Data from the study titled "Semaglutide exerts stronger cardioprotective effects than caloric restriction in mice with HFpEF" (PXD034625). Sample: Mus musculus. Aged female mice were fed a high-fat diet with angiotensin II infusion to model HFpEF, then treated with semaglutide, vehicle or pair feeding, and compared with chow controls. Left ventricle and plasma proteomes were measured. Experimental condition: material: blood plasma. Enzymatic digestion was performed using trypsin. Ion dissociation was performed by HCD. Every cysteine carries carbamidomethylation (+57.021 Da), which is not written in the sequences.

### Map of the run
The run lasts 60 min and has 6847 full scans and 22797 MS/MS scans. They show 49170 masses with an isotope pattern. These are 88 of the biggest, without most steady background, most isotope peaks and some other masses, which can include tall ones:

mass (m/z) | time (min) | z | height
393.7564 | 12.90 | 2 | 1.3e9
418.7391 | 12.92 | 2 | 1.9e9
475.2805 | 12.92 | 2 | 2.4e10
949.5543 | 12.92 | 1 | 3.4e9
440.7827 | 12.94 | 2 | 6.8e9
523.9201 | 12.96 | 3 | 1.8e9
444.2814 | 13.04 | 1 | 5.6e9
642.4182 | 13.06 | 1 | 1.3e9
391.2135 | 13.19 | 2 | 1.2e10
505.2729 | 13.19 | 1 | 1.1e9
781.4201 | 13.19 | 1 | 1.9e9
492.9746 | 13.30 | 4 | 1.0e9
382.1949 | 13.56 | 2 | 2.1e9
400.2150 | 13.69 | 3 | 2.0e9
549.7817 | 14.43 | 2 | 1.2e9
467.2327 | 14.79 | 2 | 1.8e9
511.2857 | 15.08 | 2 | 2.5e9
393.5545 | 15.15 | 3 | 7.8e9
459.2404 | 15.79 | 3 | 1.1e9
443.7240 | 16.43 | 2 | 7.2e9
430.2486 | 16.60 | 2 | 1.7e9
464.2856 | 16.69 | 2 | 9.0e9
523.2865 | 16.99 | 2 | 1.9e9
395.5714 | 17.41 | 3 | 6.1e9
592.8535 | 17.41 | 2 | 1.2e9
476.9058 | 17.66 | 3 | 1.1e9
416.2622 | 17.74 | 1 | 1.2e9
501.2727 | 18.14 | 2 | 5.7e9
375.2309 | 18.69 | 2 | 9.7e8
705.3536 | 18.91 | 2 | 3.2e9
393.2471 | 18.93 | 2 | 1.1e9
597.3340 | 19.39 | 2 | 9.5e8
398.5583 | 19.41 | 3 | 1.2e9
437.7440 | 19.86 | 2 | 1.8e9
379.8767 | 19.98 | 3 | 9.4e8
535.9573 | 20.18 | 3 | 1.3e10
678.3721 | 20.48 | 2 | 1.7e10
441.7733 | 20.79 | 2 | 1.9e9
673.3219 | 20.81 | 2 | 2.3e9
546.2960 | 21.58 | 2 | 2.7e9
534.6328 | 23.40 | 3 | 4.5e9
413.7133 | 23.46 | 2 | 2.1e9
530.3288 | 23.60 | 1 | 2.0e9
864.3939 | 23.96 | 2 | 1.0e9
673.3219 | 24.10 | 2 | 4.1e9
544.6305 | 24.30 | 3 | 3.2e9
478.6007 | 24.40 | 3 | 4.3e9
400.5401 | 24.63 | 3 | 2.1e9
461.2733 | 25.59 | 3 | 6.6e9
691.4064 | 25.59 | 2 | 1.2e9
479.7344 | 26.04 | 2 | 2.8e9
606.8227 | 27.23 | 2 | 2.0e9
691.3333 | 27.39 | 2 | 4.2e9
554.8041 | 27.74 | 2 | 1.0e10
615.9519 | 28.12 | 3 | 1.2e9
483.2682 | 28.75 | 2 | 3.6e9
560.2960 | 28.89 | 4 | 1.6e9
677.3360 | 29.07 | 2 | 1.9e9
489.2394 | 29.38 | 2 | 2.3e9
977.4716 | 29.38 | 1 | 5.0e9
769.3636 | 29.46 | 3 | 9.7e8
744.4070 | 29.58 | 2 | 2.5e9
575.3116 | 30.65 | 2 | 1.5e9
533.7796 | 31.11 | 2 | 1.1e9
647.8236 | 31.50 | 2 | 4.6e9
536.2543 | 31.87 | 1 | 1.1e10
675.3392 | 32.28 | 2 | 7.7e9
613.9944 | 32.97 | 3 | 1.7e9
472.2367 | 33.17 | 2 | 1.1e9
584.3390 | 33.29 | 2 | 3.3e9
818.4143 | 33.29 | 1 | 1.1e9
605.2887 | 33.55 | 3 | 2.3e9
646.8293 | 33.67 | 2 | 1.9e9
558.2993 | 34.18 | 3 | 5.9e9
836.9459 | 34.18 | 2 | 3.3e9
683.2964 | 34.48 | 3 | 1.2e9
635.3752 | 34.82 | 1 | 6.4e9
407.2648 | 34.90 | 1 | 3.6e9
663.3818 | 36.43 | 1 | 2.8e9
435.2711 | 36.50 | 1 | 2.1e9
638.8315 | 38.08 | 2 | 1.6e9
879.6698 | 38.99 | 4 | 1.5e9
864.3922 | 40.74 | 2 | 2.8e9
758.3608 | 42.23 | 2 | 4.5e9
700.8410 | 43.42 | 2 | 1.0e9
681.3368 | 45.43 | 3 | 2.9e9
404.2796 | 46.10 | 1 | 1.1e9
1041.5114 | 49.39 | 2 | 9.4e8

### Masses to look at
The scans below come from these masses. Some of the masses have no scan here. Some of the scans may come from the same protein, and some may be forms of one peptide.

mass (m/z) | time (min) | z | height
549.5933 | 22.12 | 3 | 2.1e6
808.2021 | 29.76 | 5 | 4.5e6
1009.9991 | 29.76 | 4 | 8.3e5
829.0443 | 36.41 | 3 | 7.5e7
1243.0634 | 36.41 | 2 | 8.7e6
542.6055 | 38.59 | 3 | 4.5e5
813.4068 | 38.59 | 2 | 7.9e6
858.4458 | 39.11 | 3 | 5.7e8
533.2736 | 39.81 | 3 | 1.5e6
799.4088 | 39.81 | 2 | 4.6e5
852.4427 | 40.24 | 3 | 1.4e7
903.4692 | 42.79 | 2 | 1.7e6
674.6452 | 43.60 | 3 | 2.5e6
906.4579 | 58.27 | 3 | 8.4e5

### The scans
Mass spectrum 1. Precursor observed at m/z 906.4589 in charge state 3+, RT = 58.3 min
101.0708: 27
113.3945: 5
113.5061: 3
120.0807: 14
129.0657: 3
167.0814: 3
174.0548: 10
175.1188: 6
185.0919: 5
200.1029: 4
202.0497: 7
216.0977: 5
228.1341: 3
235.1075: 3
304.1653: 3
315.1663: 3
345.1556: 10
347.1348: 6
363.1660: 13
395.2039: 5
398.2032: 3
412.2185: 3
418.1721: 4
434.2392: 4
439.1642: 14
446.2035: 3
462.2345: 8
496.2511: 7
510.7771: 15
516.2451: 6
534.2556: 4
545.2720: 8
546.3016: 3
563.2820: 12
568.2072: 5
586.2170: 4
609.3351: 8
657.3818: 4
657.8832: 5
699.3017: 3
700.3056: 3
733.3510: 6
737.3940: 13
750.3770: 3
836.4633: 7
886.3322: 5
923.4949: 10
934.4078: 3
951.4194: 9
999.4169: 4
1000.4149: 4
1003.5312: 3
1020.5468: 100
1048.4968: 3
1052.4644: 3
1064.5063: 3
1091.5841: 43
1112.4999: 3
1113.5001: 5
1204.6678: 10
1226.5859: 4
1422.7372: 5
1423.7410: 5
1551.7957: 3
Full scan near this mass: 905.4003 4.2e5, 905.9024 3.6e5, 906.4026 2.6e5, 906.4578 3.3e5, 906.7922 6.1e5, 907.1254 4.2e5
Fragment annotation: 175.12 -> y1; 395.20 -> y3; 496.25 -> y4; 609.34 -> y5; 737.39 -> y6; 836.46 -> y7; 923.49 -> y8; 1020.55 -> y9; 510.78 -> y9++; 1091.58 -> y10; 1204.67 -> y11; 1422.74 -> y12; 235.11 -> b2; 363.17 -> b3; 462.23 -> b4; 563.28 -> b5; 345.16 -> b3-H2O; 545.27 -> b5-H2O; 434.24 -> a4; 167.08 -> int PS-H2O; 185.09 -> int PS; 200.10 -> int AQ; 216.10 -> int SQ; 228.13 -> int QV; 315.17 -> int SQV; 347.13 -> int QW[+31.9898]; 412.22 -> int PSVQ; 418.17 -> int AQW[+31.9898]; 534.26 -> int PTSFT; 101.07 -> Imm-Q; 120.08 -> Imm-F; 1423.74 -> y12 isotope
Call: FSQVTPTSFTAQW[+31.9898]IAPSVQLTGYR
Confidence: very likely
Source protein: Fibronectin (Fn1, P11276)

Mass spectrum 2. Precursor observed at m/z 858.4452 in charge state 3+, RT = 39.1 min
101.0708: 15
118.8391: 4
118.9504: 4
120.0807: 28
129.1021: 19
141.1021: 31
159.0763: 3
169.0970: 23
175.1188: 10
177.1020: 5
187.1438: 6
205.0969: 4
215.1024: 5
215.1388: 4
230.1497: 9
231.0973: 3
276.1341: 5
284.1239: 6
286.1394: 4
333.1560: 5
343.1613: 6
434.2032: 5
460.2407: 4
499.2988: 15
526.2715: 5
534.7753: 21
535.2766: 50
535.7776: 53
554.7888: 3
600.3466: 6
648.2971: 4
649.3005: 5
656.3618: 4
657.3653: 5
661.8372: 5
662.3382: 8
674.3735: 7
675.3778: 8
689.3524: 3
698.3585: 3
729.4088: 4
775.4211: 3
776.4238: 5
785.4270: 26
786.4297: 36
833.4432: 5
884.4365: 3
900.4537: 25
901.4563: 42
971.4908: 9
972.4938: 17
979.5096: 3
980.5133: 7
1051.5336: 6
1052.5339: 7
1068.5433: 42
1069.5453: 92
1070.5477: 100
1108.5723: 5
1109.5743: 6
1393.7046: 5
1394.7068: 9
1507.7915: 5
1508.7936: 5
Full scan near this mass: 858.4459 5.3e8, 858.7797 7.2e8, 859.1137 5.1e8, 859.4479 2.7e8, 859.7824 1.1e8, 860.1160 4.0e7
Fragment annotation: 175.12 -> y1; 499.30 -> y4; 600.35 -> y5; 785.43 -> y7; 900.45 -> y8; 971.49 -> y9; 1068.54 -> y10; 534.78 -> y10++; 230.15 -> b2; 460.24 -> b4; 674.37 -> b6; 775.42 -> b7; 979.51 -> b9; 656.36 -> b6-H2O; 284.12 -> int PAN[+0.9840]; 286.14 -> int VDA; 333.16 -> int GFQ; 343.16 -> int QVD; 434.20 -> int TGFQ; 101.07 -> Imm-Q; 120.08 -> Imm-F
Call: TKTETITGFQVDAIPAN[+0.9840]GQTPVQR
Confidence: near certain
Source protein: Fibronectin (Fn1, P11276)

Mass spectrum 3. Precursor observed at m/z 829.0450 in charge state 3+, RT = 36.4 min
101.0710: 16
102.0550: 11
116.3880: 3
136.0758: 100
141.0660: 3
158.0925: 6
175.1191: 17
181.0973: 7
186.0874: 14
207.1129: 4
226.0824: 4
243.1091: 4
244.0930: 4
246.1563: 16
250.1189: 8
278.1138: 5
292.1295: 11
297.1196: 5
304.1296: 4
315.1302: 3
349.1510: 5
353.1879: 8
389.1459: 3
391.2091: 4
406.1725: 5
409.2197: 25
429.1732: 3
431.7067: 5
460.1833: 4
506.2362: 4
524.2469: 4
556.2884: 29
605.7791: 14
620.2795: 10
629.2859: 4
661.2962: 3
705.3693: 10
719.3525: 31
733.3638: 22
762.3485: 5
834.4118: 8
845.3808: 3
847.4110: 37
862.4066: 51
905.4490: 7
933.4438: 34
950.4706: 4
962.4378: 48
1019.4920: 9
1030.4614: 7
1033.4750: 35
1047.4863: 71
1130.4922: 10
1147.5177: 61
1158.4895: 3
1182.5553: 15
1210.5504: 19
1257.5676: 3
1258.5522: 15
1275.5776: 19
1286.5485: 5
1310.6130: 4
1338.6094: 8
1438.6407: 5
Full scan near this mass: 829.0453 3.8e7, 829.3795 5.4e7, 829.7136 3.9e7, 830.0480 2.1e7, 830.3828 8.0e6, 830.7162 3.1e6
Fragment annotation: 175.12 -> y1; 246.16 -> y2; 409.22 -> y3; 556.29 -> y4; 719.35 -> y5; 847.41 -> y6; 962.44 -> y7; 1033.48 -> y8; 1147.52 -> y9; 1275.58 -> y10; 1438.64 -> y11; 391.21 -> b3; 506.24 -> b4; 620.28 -> b5; 733.36 -> b6; 862.41 -> b7; 431.71 -> b7++; 933.44 -> b8; 1047.49 -> b9; 524.25 -> b9++; 1210.55 -> b10; 605.78 -> b10++; 1338.61 -> b11; 762.35 -> b13++; 158.09 -> y1-NH3; 1130.49 -> y9-NH3; 1257.57 -> y10-H2O; 1258.55 -> y10-NH3; 629.29 -> y10-H2O++; 845.38 -> b7-NH3; 1030.46 -> b9-NH3; 661.30 -> b11-NH3++; 207.11 -> a2; 705.37 -> a6; 834.41 -> a7; 905.45 -> a8; 1019.49 -> a9; 1182.56 -> a10; 1310.61 -> a11; 186.09 -> int AN; 243.11 -> int QN; 244.09 -> int DQ; 250.12 -> int NY-CO; 278.11 -> int NY; 292.13 -> int YQ; 297.12 -> int EAN-H2O; 315.13 -> int EAN; 349.15 -> int ANY; 406.17 -> int NYQ; 429.17 -> int QNAD; 101.07 -> Imm-Q; 102.06 -> Imm-E; 136.08 -> Imm-Y
Call: AYRDNLEANYQNADQYFYAR
Confidence: near certain
Source protein: Serum amyloid A-4 protein (Saa4, P31532)

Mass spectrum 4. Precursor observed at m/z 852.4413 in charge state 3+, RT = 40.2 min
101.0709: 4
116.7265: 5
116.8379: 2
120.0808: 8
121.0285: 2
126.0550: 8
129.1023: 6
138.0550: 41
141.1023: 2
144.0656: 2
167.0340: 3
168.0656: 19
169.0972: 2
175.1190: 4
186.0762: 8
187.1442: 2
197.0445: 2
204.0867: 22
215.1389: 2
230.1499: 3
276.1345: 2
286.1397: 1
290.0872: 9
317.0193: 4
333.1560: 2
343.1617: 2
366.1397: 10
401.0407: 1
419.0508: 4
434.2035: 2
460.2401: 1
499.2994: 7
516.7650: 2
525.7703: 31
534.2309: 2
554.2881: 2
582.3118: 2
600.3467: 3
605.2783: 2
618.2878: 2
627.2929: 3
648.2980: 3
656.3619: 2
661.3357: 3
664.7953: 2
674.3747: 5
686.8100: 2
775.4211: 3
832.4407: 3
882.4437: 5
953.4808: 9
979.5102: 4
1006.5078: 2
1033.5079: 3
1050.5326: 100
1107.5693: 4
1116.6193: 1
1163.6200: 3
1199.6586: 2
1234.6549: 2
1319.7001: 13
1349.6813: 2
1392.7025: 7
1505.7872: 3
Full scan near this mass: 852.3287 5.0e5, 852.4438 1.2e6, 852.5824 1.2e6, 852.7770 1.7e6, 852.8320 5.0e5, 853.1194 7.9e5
Fragment annotation: 175.12 -> y1; 499.30 -> y4; 600.35 -> y5; 882.44 -> y8; 953.48 -> y9; 1050.53 -> y10; 525.77 -> y10++; 1163.62 -> y11; 582.31 -> y11++; 1234.65 -> y12; 1349.68 -> y13; 230.15 -> b2; 460.24 -> b4; 674.37 -> b6; 775.42 -> b7; 832.44 -> b8; 979.51 -> b9; 1107.57 -> b10; 554.29 -> b10++; 661.34 -> b12++; 1392.70 -> b13; 1505.79 -> b14; 1033.51 -> y10-NH3; 516.77 -> y10-H2O++; 656.36 -> b6-H2O; 141.10 -> int PA-CO; 169.10 -> int PA; 187.14 -> int TI-CO; 215.14 -> int TI; 276.13 -> int FQ; 286.14 -> int VDA; 333.16 -> int GFQ; 343.16 -> int QVD; 434.20 -> int TGFQ; 101.07 -> Imm-Q; 120.08 -> Imm-F
Call: TKTETITGFQVDAIPAN[-17.0265]GQTPVQR
Confidence: toss-up
Close rivals: TKTETITGFQVDAIPANGQ[-17.0265]TPVQR [long shot]
The doubt is over which residue is modified.
Source protein: Fibronectin (Fn1, P11276), if the peptide is right

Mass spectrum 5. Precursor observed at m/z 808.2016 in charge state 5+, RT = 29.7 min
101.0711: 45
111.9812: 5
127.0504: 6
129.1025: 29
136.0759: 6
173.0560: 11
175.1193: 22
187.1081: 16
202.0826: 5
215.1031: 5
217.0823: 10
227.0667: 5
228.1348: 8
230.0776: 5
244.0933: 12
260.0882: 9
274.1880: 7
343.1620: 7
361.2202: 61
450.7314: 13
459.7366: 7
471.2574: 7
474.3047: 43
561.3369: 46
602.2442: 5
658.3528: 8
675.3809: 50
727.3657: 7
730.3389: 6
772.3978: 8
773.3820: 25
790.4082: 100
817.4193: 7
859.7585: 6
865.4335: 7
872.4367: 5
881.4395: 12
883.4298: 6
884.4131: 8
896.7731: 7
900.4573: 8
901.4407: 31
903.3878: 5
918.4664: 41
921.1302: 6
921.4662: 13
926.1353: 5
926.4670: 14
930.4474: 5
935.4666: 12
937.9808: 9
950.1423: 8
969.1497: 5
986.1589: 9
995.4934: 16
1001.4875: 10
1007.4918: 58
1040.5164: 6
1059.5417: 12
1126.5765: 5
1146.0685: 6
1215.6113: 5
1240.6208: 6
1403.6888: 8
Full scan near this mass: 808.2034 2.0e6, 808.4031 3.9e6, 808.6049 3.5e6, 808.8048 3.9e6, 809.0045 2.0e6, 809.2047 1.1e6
Fragment annotation: 175.12 -> y1; 274.19 -> y2; 361.22 -> y3; 474.30 -> y4; 561.34 -> y5; 675.38 -> y6; 790.41 -> y7; 918.47 -> y8; 459.74 -> y8++; 173.06 -> b2; 260.09 -> b3; 602.24 -> b7; 730.34 -> b8; 926.47 -> b10; 1126.58 -> b12; 1240.62 -> b13; 1403.69 -> b14; 881.44 -> b17++; 937.98 -> b18++; 995.49 -> b19++; 1059.54 -> b20++; 1215.61 -> b23++; 859.76 -> b24+++; 935.47 -> b26+++; 969.15 -> b27+++; 1007.49 -> b28+++; 1040.52 -> b29+++; 658.35 -> y6-NH3; 772.40 -> y7-H2O; 773.38 -> y7-NH3; 900.46 -> y8-H2O; 901.44 -> y8-NH3; 450.73 -> y8-H2O++; 872.44 -> b17-H2O++; 187.11 -> int VS; 202.08 -> int NS; 215.10 -> int DV; 217.08 -> int TD; 228.13 -> int IN; 230.08 -> int DN; 244.09 -> int QD; 343.16 -> int DVQ; 471.26 -> int PASSK; 101.07 -> Imm-Q; 136.08 -> Imm-Y
Call: GDSPASSKPVSINYKTEIDKPSQM[+15.9949]QVTDVQDNSISVR
Confidence: near certain
Source protein: Fibronectin (Fn1, P11276)

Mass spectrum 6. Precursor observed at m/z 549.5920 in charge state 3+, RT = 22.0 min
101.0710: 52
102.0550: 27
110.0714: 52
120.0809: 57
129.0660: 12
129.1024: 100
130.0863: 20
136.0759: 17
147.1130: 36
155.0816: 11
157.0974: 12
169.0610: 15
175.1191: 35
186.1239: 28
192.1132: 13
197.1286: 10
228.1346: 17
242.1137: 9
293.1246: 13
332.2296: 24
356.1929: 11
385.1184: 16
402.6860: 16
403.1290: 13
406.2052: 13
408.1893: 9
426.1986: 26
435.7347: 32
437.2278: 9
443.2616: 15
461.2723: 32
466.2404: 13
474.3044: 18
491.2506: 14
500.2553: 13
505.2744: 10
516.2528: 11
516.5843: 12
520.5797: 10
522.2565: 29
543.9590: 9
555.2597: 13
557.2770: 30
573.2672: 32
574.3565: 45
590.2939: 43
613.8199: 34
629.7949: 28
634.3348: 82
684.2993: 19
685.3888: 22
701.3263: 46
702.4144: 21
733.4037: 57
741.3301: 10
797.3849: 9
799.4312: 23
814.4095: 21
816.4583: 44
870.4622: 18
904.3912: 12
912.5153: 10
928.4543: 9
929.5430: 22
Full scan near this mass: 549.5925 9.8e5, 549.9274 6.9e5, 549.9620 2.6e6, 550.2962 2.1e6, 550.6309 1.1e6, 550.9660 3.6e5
Fragment annotation: 175.12 -> y1; 474.30 -> y4; 634.33 -> y5; 733.40 -> y6; 870.46 -> y7; 435.73 -> y7++; 500.26 -> y8++; 557.28 -> y9++; 613.82 -> y10++; 491.25 -> y8-H2O++; 169.06 -> b2-H2O; 403.13 -> b4-H2O; 102.06 -> a1; 110.07 -> Imm-H
Call: EGSM[+15.9949]LNEHVCSVIR
Confidence: near certain
Source protein: Alpha-fetoprotein (Afp, P02772)

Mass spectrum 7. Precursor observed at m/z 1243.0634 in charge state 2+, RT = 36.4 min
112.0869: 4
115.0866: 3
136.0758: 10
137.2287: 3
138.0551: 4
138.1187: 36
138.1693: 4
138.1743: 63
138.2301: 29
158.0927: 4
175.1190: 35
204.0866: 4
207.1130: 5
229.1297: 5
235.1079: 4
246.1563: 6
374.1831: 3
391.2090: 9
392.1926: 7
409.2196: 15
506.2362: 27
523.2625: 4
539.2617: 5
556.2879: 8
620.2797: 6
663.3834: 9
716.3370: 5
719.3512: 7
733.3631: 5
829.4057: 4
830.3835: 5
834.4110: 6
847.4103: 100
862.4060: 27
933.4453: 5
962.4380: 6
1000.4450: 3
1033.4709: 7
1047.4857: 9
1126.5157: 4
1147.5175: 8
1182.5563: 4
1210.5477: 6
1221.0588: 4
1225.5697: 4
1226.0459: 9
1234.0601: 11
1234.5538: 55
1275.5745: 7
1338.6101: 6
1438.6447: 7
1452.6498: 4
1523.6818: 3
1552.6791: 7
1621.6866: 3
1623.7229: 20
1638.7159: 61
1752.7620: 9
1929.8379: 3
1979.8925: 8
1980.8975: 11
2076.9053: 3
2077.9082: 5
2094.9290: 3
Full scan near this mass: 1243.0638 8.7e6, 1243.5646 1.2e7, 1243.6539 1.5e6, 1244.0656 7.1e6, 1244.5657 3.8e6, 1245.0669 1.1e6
Same neutral mass as scan 3, in a different charge state and at about the same time. Shared peaks include that scan's y4, y5, y6, y7, y8, y9, y10 and y11.
Fragment annotation: 175.12 -> y1; 246.16 -> y2; 409.22 -> y3; 556.29 -> y4; 719.35 -> y5; 847.41 -> y6; 962.44 -> y7; 1033.47 -> y8; 1147.52 -> y9; 1275.57 -> y10; 1438.64 -> y11; 1552.68 -> y12; 1623.72 -> y13; 1752.76 -> y14; 1979.89 -> y16; 2094.93 -> y17; 235.11 -> b2; 391.21 -> b3; 506.24 -> b4; 620.28 -> b5; 733.36 -> b6; 862.41 -> b7; 933.45 -> b8; 1047.49 -> b9; 1210.55 -> b10; 1338.61 -> b11; 1452.65 -> b12; 1523.68 -> b13; 1638.72 -> b14; 1929.84 -> b16; 2076.91 -> b17; 158.09 -> y1-NH3; 229.13 -> y2-NH3; 392.19 -> y3-NH3; 539.26 -> y4-NH3; 830.38 -> y6-NH3; 374.18 -> b3-NH3; 716.34 -> b6-NH3; 1621.69 -> b14-NH3; 207.11 -> a2; 834.41 -> a7; 1182.56 -> a10; 1234.06 -> precursor-H2O++; 1234.55 -> precursor-NH3++; 112.09 -> Imm-R-NH3; 136.08 -> Imm-Y; 1980.90 -> y16 isotope; 2077.91 -> b17 isotope
Call: AYRDNLEANYQNADQYFYAR
Confidence: near certain
Source protein: Serum amyloid A-4 protein (Saa4, P31532)

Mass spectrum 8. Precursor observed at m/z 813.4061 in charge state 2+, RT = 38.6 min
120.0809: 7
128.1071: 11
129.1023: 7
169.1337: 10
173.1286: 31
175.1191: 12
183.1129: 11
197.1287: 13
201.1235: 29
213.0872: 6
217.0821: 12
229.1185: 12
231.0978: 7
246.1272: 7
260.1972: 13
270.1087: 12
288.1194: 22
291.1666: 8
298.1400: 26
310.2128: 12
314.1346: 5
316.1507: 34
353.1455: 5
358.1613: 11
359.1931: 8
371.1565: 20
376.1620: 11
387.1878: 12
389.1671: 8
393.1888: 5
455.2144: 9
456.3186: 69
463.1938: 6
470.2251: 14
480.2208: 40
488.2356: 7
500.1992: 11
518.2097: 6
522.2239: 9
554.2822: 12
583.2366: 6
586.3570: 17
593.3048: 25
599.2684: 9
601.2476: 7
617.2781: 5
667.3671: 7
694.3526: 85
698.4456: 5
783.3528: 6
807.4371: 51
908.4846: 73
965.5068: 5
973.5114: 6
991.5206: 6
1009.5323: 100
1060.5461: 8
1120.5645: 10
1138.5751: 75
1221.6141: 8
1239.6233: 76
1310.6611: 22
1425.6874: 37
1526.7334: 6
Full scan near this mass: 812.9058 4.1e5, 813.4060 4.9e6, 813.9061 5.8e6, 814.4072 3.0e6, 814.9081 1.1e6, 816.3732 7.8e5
Fragment annotation: 175.12 -> y1; 393.19 -> y2; 480.22 -> y3; 593.30 -> y4; 694.35 -> y5; 807.44 -> y6; 908.48 -> y7; 1009.53 -> y8; 1138.58 -> y9; 1239.62 -> y10; 1310.66 -> y11; 1425.69 -> y12; 1526.73 -> y13; 201.12 -> b2; 316.15 -> b3; 387.19 -> b4; 488.24 -> b5; 617.28 -> b6; 376.16 -> y2-NH3; 463.19 -> y3-NH3; 991.52 -> y8-H2O; 1120.56 -> y9-H2O; 1221.61 -> y10-H2O; 183.11 -> b2-H2O; 298.14 -> b3-H2O; 470.23 -> b5-H2O; 599.27 -> b6-H2O; 173.13 -> a2; 359.19 -> a4; 213.09 -> int TE-H2O; 217.08 -> int TD; 231.10 -> int TE; 270.11 -> int TDA-H2O; 288.12 -> int TDA; 389.17 -> int TDAT
Call: VTDATETTITISW[+31.9898]R
Confidence: very likely
Source protein: Fibronectin (Fn1, P11276)

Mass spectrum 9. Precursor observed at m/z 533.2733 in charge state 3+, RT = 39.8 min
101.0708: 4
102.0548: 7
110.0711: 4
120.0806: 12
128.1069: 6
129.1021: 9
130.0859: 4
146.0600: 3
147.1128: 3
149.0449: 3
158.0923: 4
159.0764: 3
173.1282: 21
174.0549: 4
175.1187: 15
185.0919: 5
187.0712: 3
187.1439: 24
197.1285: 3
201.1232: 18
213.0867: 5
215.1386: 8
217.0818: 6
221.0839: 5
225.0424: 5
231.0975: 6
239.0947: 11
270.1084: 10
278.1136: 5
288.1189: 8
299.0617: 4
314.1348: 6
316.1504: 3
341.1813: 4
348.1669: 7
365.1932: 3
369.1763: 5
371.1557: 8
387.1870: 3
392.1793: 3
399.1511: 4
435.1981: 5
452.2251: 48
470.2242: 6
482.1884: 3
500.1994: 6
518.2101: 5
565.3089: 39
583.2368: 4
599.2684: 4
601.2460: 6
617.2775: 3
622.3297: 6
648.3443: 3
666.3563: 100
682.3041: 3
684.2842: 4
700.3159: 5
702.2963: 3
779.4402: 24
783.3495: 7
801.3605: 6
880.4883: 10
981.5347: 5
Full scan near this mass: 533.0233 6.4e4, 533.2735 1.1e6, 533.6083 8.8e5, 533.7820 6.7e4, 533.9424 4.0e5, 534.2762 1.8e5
Against scan 8, this peptide measures about 28.00 Da lighter. The peaks in common include that scan's b2, b3, b4, b6 and y1. Moved by the same mass: that scan's y2 to 365.19, y3 to 452.23, y4 to 565.31, y5 to 666.36, y6 to 779.44.
Fragment annotation: 175.12 -> y1; 365.19 -> y2; 452.23 -> y3; 565.31 -> y4; 666.36 -> y5; 779.44 -> y6; 880.49 -> y7; 981.53 -> y8; 201.12 -> b2; 316.15 -> b3; 387.19 -> b4; 617.28 -> b6; 158.09 -> y1-NH3; 348.17 -> y2-NH3; 435.20 -> y3-NH3; 648.34 -> y5-H2O; 369.18 -> b4-H2O; 470.22 -> b5-H2O; 599.27 -> b6-H2O; 700.32 -> b7-H2O; 801.36 -> b8-H2O; 173.13 -> a2; 159.08 -> int DA-CO; 187.07 -> int DA; 187.14 -> int TI-CO; 197.13 -> int TI-H2O; 213.09 -> int TE-H2O; 215.14 -> int TI; 217.08 -> int TD; 231.10 -> int TE; 270.11 -> int TDA-H2O; 278.11 -> int SW[+3.9949]; 288.12 -> int TDA; 102.05 -> Imm-E
Call: VTDATETTITISW[+3.9949]R
Confidence: very likely
Source protein: Fibronectin (Fn1, P11276)

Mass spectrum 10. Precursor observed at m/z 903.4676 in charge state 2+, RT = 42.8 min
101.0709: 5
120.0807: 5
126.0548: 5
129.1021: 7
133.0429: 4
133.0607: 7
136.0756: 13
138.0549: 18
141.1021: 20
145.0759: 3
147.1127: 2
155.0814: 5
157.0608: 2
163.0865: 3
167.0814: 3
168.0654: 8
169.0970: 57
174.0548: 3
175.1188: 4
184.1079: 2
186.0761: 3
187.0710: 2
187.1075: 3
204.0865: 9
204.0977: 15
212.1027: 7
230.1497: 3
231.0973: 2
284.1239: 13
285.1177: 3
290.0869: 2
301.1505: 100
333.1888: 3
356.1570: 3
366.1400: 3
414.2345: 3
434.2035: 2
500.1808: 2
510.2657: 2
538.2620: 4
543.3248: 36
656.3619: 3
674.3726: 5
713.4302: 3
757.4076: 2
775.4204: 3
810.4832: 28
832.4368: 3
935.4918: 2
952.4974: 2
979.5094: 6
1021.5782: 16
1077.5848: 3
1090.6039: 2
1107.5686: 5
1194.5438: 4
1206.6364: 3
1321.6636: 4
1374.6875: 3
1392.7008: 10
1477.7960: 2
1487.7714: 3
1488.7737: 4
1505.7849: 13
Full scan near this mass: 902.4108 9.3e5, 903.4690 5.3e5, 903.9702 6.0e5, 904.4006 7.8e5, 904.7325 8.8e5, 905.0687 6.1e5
Against scan 2, this peptide measures about 767.39 Da lighter. The peaks in common include that scan's b2, b6, b7 and b9. Shifted by that mass: scan 2's y8 to 133.06 (y1 here), y9 to 204.10 (y2 here), y10 to 301.15 (y3 here).
Fragment annotation: 133.06 -> y1; 204.10 -> y2; 301.15 -> y3; 414.23 -> y4; 230.15 -> b2; 674.37 -> b6; 775.42 -> b7; 832.44 -> b8; 979.51 -> b9; 1107.57 -> b10; 1206.64 -> b11; 1321.66 -> b12; 1392.70 -> b13; 1505.78 -> b14; 187.07 -> y2-NH3; 284.12 -> y3-NH3; 656.36 -> b6-H2O; 757.41 -> b7-H2O; 1374.69 -> b13-H2O; 1487.77 -> b14-H2O; 1477.80 -> a14; 141.10 -> int PA-CO; 169.10 -> int PA; 231.10 -> int TE; 434.20 -> int TGFQ; 101.07 -> Imm-Q; 120.08 -> Imm-F; 1488.77 -> b14-H2O isotope
Call: TKTETITGFQVDAIPAN
Confidence: near certain
Source protein: Fibronectin (Fn1, P11276)

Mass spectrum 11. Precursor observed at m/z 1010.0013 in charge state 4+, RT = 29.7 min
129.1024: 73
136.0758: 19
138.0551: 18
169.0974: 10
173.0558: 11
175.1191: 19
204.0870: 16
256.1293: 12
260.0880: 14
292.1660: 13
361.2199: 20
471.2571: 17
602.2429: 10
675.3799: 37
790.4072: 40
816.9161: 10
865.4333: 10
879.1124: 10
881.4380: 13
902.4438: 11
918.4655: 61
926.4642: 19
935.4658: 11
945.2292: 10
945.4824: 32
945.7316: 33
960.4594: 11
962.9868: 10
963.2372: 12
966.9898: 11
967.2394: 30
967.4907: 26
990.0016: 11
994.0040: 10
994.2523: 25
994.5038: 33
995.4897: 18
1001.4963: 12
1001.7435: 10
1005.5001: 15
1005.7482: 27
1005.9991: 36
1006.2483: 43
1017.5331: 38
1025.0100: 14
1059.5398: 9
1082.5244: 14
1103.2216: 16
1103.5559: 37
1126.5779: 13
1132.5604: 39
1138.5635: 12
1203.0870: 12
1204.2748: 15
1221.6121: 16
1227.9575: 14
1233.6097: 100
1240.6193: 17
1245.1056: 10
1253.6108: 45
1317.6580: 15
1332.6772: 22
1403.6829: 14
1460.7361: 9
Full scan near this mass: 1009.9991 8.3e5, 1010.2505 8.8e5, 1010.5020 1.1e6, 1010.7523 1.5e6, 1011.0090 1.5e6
The same neutral mass as scan 5, at another charge and at about the same time. Shared peaks include that scan's b19++, b20++, b26+++, y1, y3, y6, y7 and y8.
Fragment annotation: 175.12 -> y1; 361.22 -> y3; 675.38 -> y6; 790.41 -> y7; 918.47 -> y8; 1017.53 -> y9; 1132.56 -> y10; 1233.61 -> y11; 1332.68 -> y12; 1460.74 -> y13; 960.46 -> y17++; 1138.56 -> y20++; 1203.09 -> y21++; 1253.61 -> y22++; 1317.66 -> y23++; 1103.22 -> y29+++; 945.23 -> y34++++; 966.99 -> y35++++; 173.06 -> b2; 260.09 -> b3; 602.24 -> b7; 926.46 -> b10; 1126.58 -> b12; 1240.62 -> b13; 1403.68 -> b14; 816.92 -> b16++; 881.44 -> b17++; 995.49 -> b19++; 1059.54 -> b20++; 902.44 -> b25+++; 935.47 -> b26+++; 1221.61 -> y22-CH4SO++; 1245.11 -> y22-NH3++; 994.00 -> precursor-CH4SO++++; 1005.50 -> precursor-H2O++++; 1005.75 -> precursor-NH3++++; 169.10 -> int PA; 256.13 -> int SPA; 292.17 -> int YK; 471.26 -> int PASSK; 136.08 -> Imm-Y; 945.48 -> y34++++ isotope; 945.73 -> y34++++ 2nd isotope; 967.24 -> y35++++ isotope; 967.49 -> y35++++ 2nd isotope; 994.25 -> precursor-CH4SO++++ isotope; 994.50 -> precursor-CH4SO++++ 2nd isotope; 1006.00 -> precursor-NH3++++ isotope; 1006.25 -> precursor-NH3++++ 2nd isotope; 1103.56 -> y29+++ isotope
Call: GDSPASSKPVSINYKTEIDKPSQM[+15.9949]QVTDVQDNSISVR
Confidence: near certain
Source protein: Fibronectin (Fn1, P11276)

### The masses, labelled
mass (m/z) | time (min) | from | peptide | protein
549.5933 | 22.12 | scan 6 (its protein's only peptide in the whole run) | EGSM[+15.9949]LNEHVCSVIR | Afp (rests on one peptide)
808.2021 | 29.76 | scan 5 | GDSPASSKPVSINYKTEIDKPSQM[+15.9949]QVTDVQDNSISVR | Fn1
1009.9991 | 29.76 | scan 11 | GDSPASSKPVSINYKTEIDKPSQM[+15.9949]QVTDVQDNSISVR | Fn1
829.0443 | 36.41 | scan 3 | AYRDNLEANYQNADQYFYAR | Saa4
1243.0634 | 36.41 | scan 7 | AYRDNLEANYQNADQYFYAR | Saa4
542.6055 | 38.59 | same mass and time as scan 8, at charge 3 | VTDATETTITISW[+31.9898]R | Fn1
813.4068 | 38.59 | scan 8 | VTDATETTITISW[+31.9898]R | Fn1
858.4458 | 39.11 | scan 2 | TKTETITGFQVDAIPAN[+0.9840]GQTPVQR | Fn1
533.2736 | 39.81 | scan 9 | VTDATETTITISW[+3.9949]R | Fn1
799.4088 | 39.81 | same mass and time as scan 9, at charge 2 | VTDATETTITISW[+3.9949]R | Fn1
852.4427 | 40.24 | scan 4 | TKTETITGFQVDAIPAN[-17.0265]GQTPVQR (only a guess) | Fn1, if the peptide is right
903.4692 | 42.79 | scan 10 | TKTETITGFQVDAIPAN | Fn1
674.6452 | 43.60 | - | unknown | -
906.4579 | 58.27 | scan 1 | FSQVTPTSFTAQW[+31.9898]IAPSVQLTGYR | Fn1

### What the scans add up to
- Scans 1, 2, 5, 8, 9, 10 and 11: 5 peptides of Fibronectin (Fn1, P11276). These scans cover residues 1615-1651, 1820-1843 and 1912-1949 of its 2477 residues. Scan 4 may belong here too.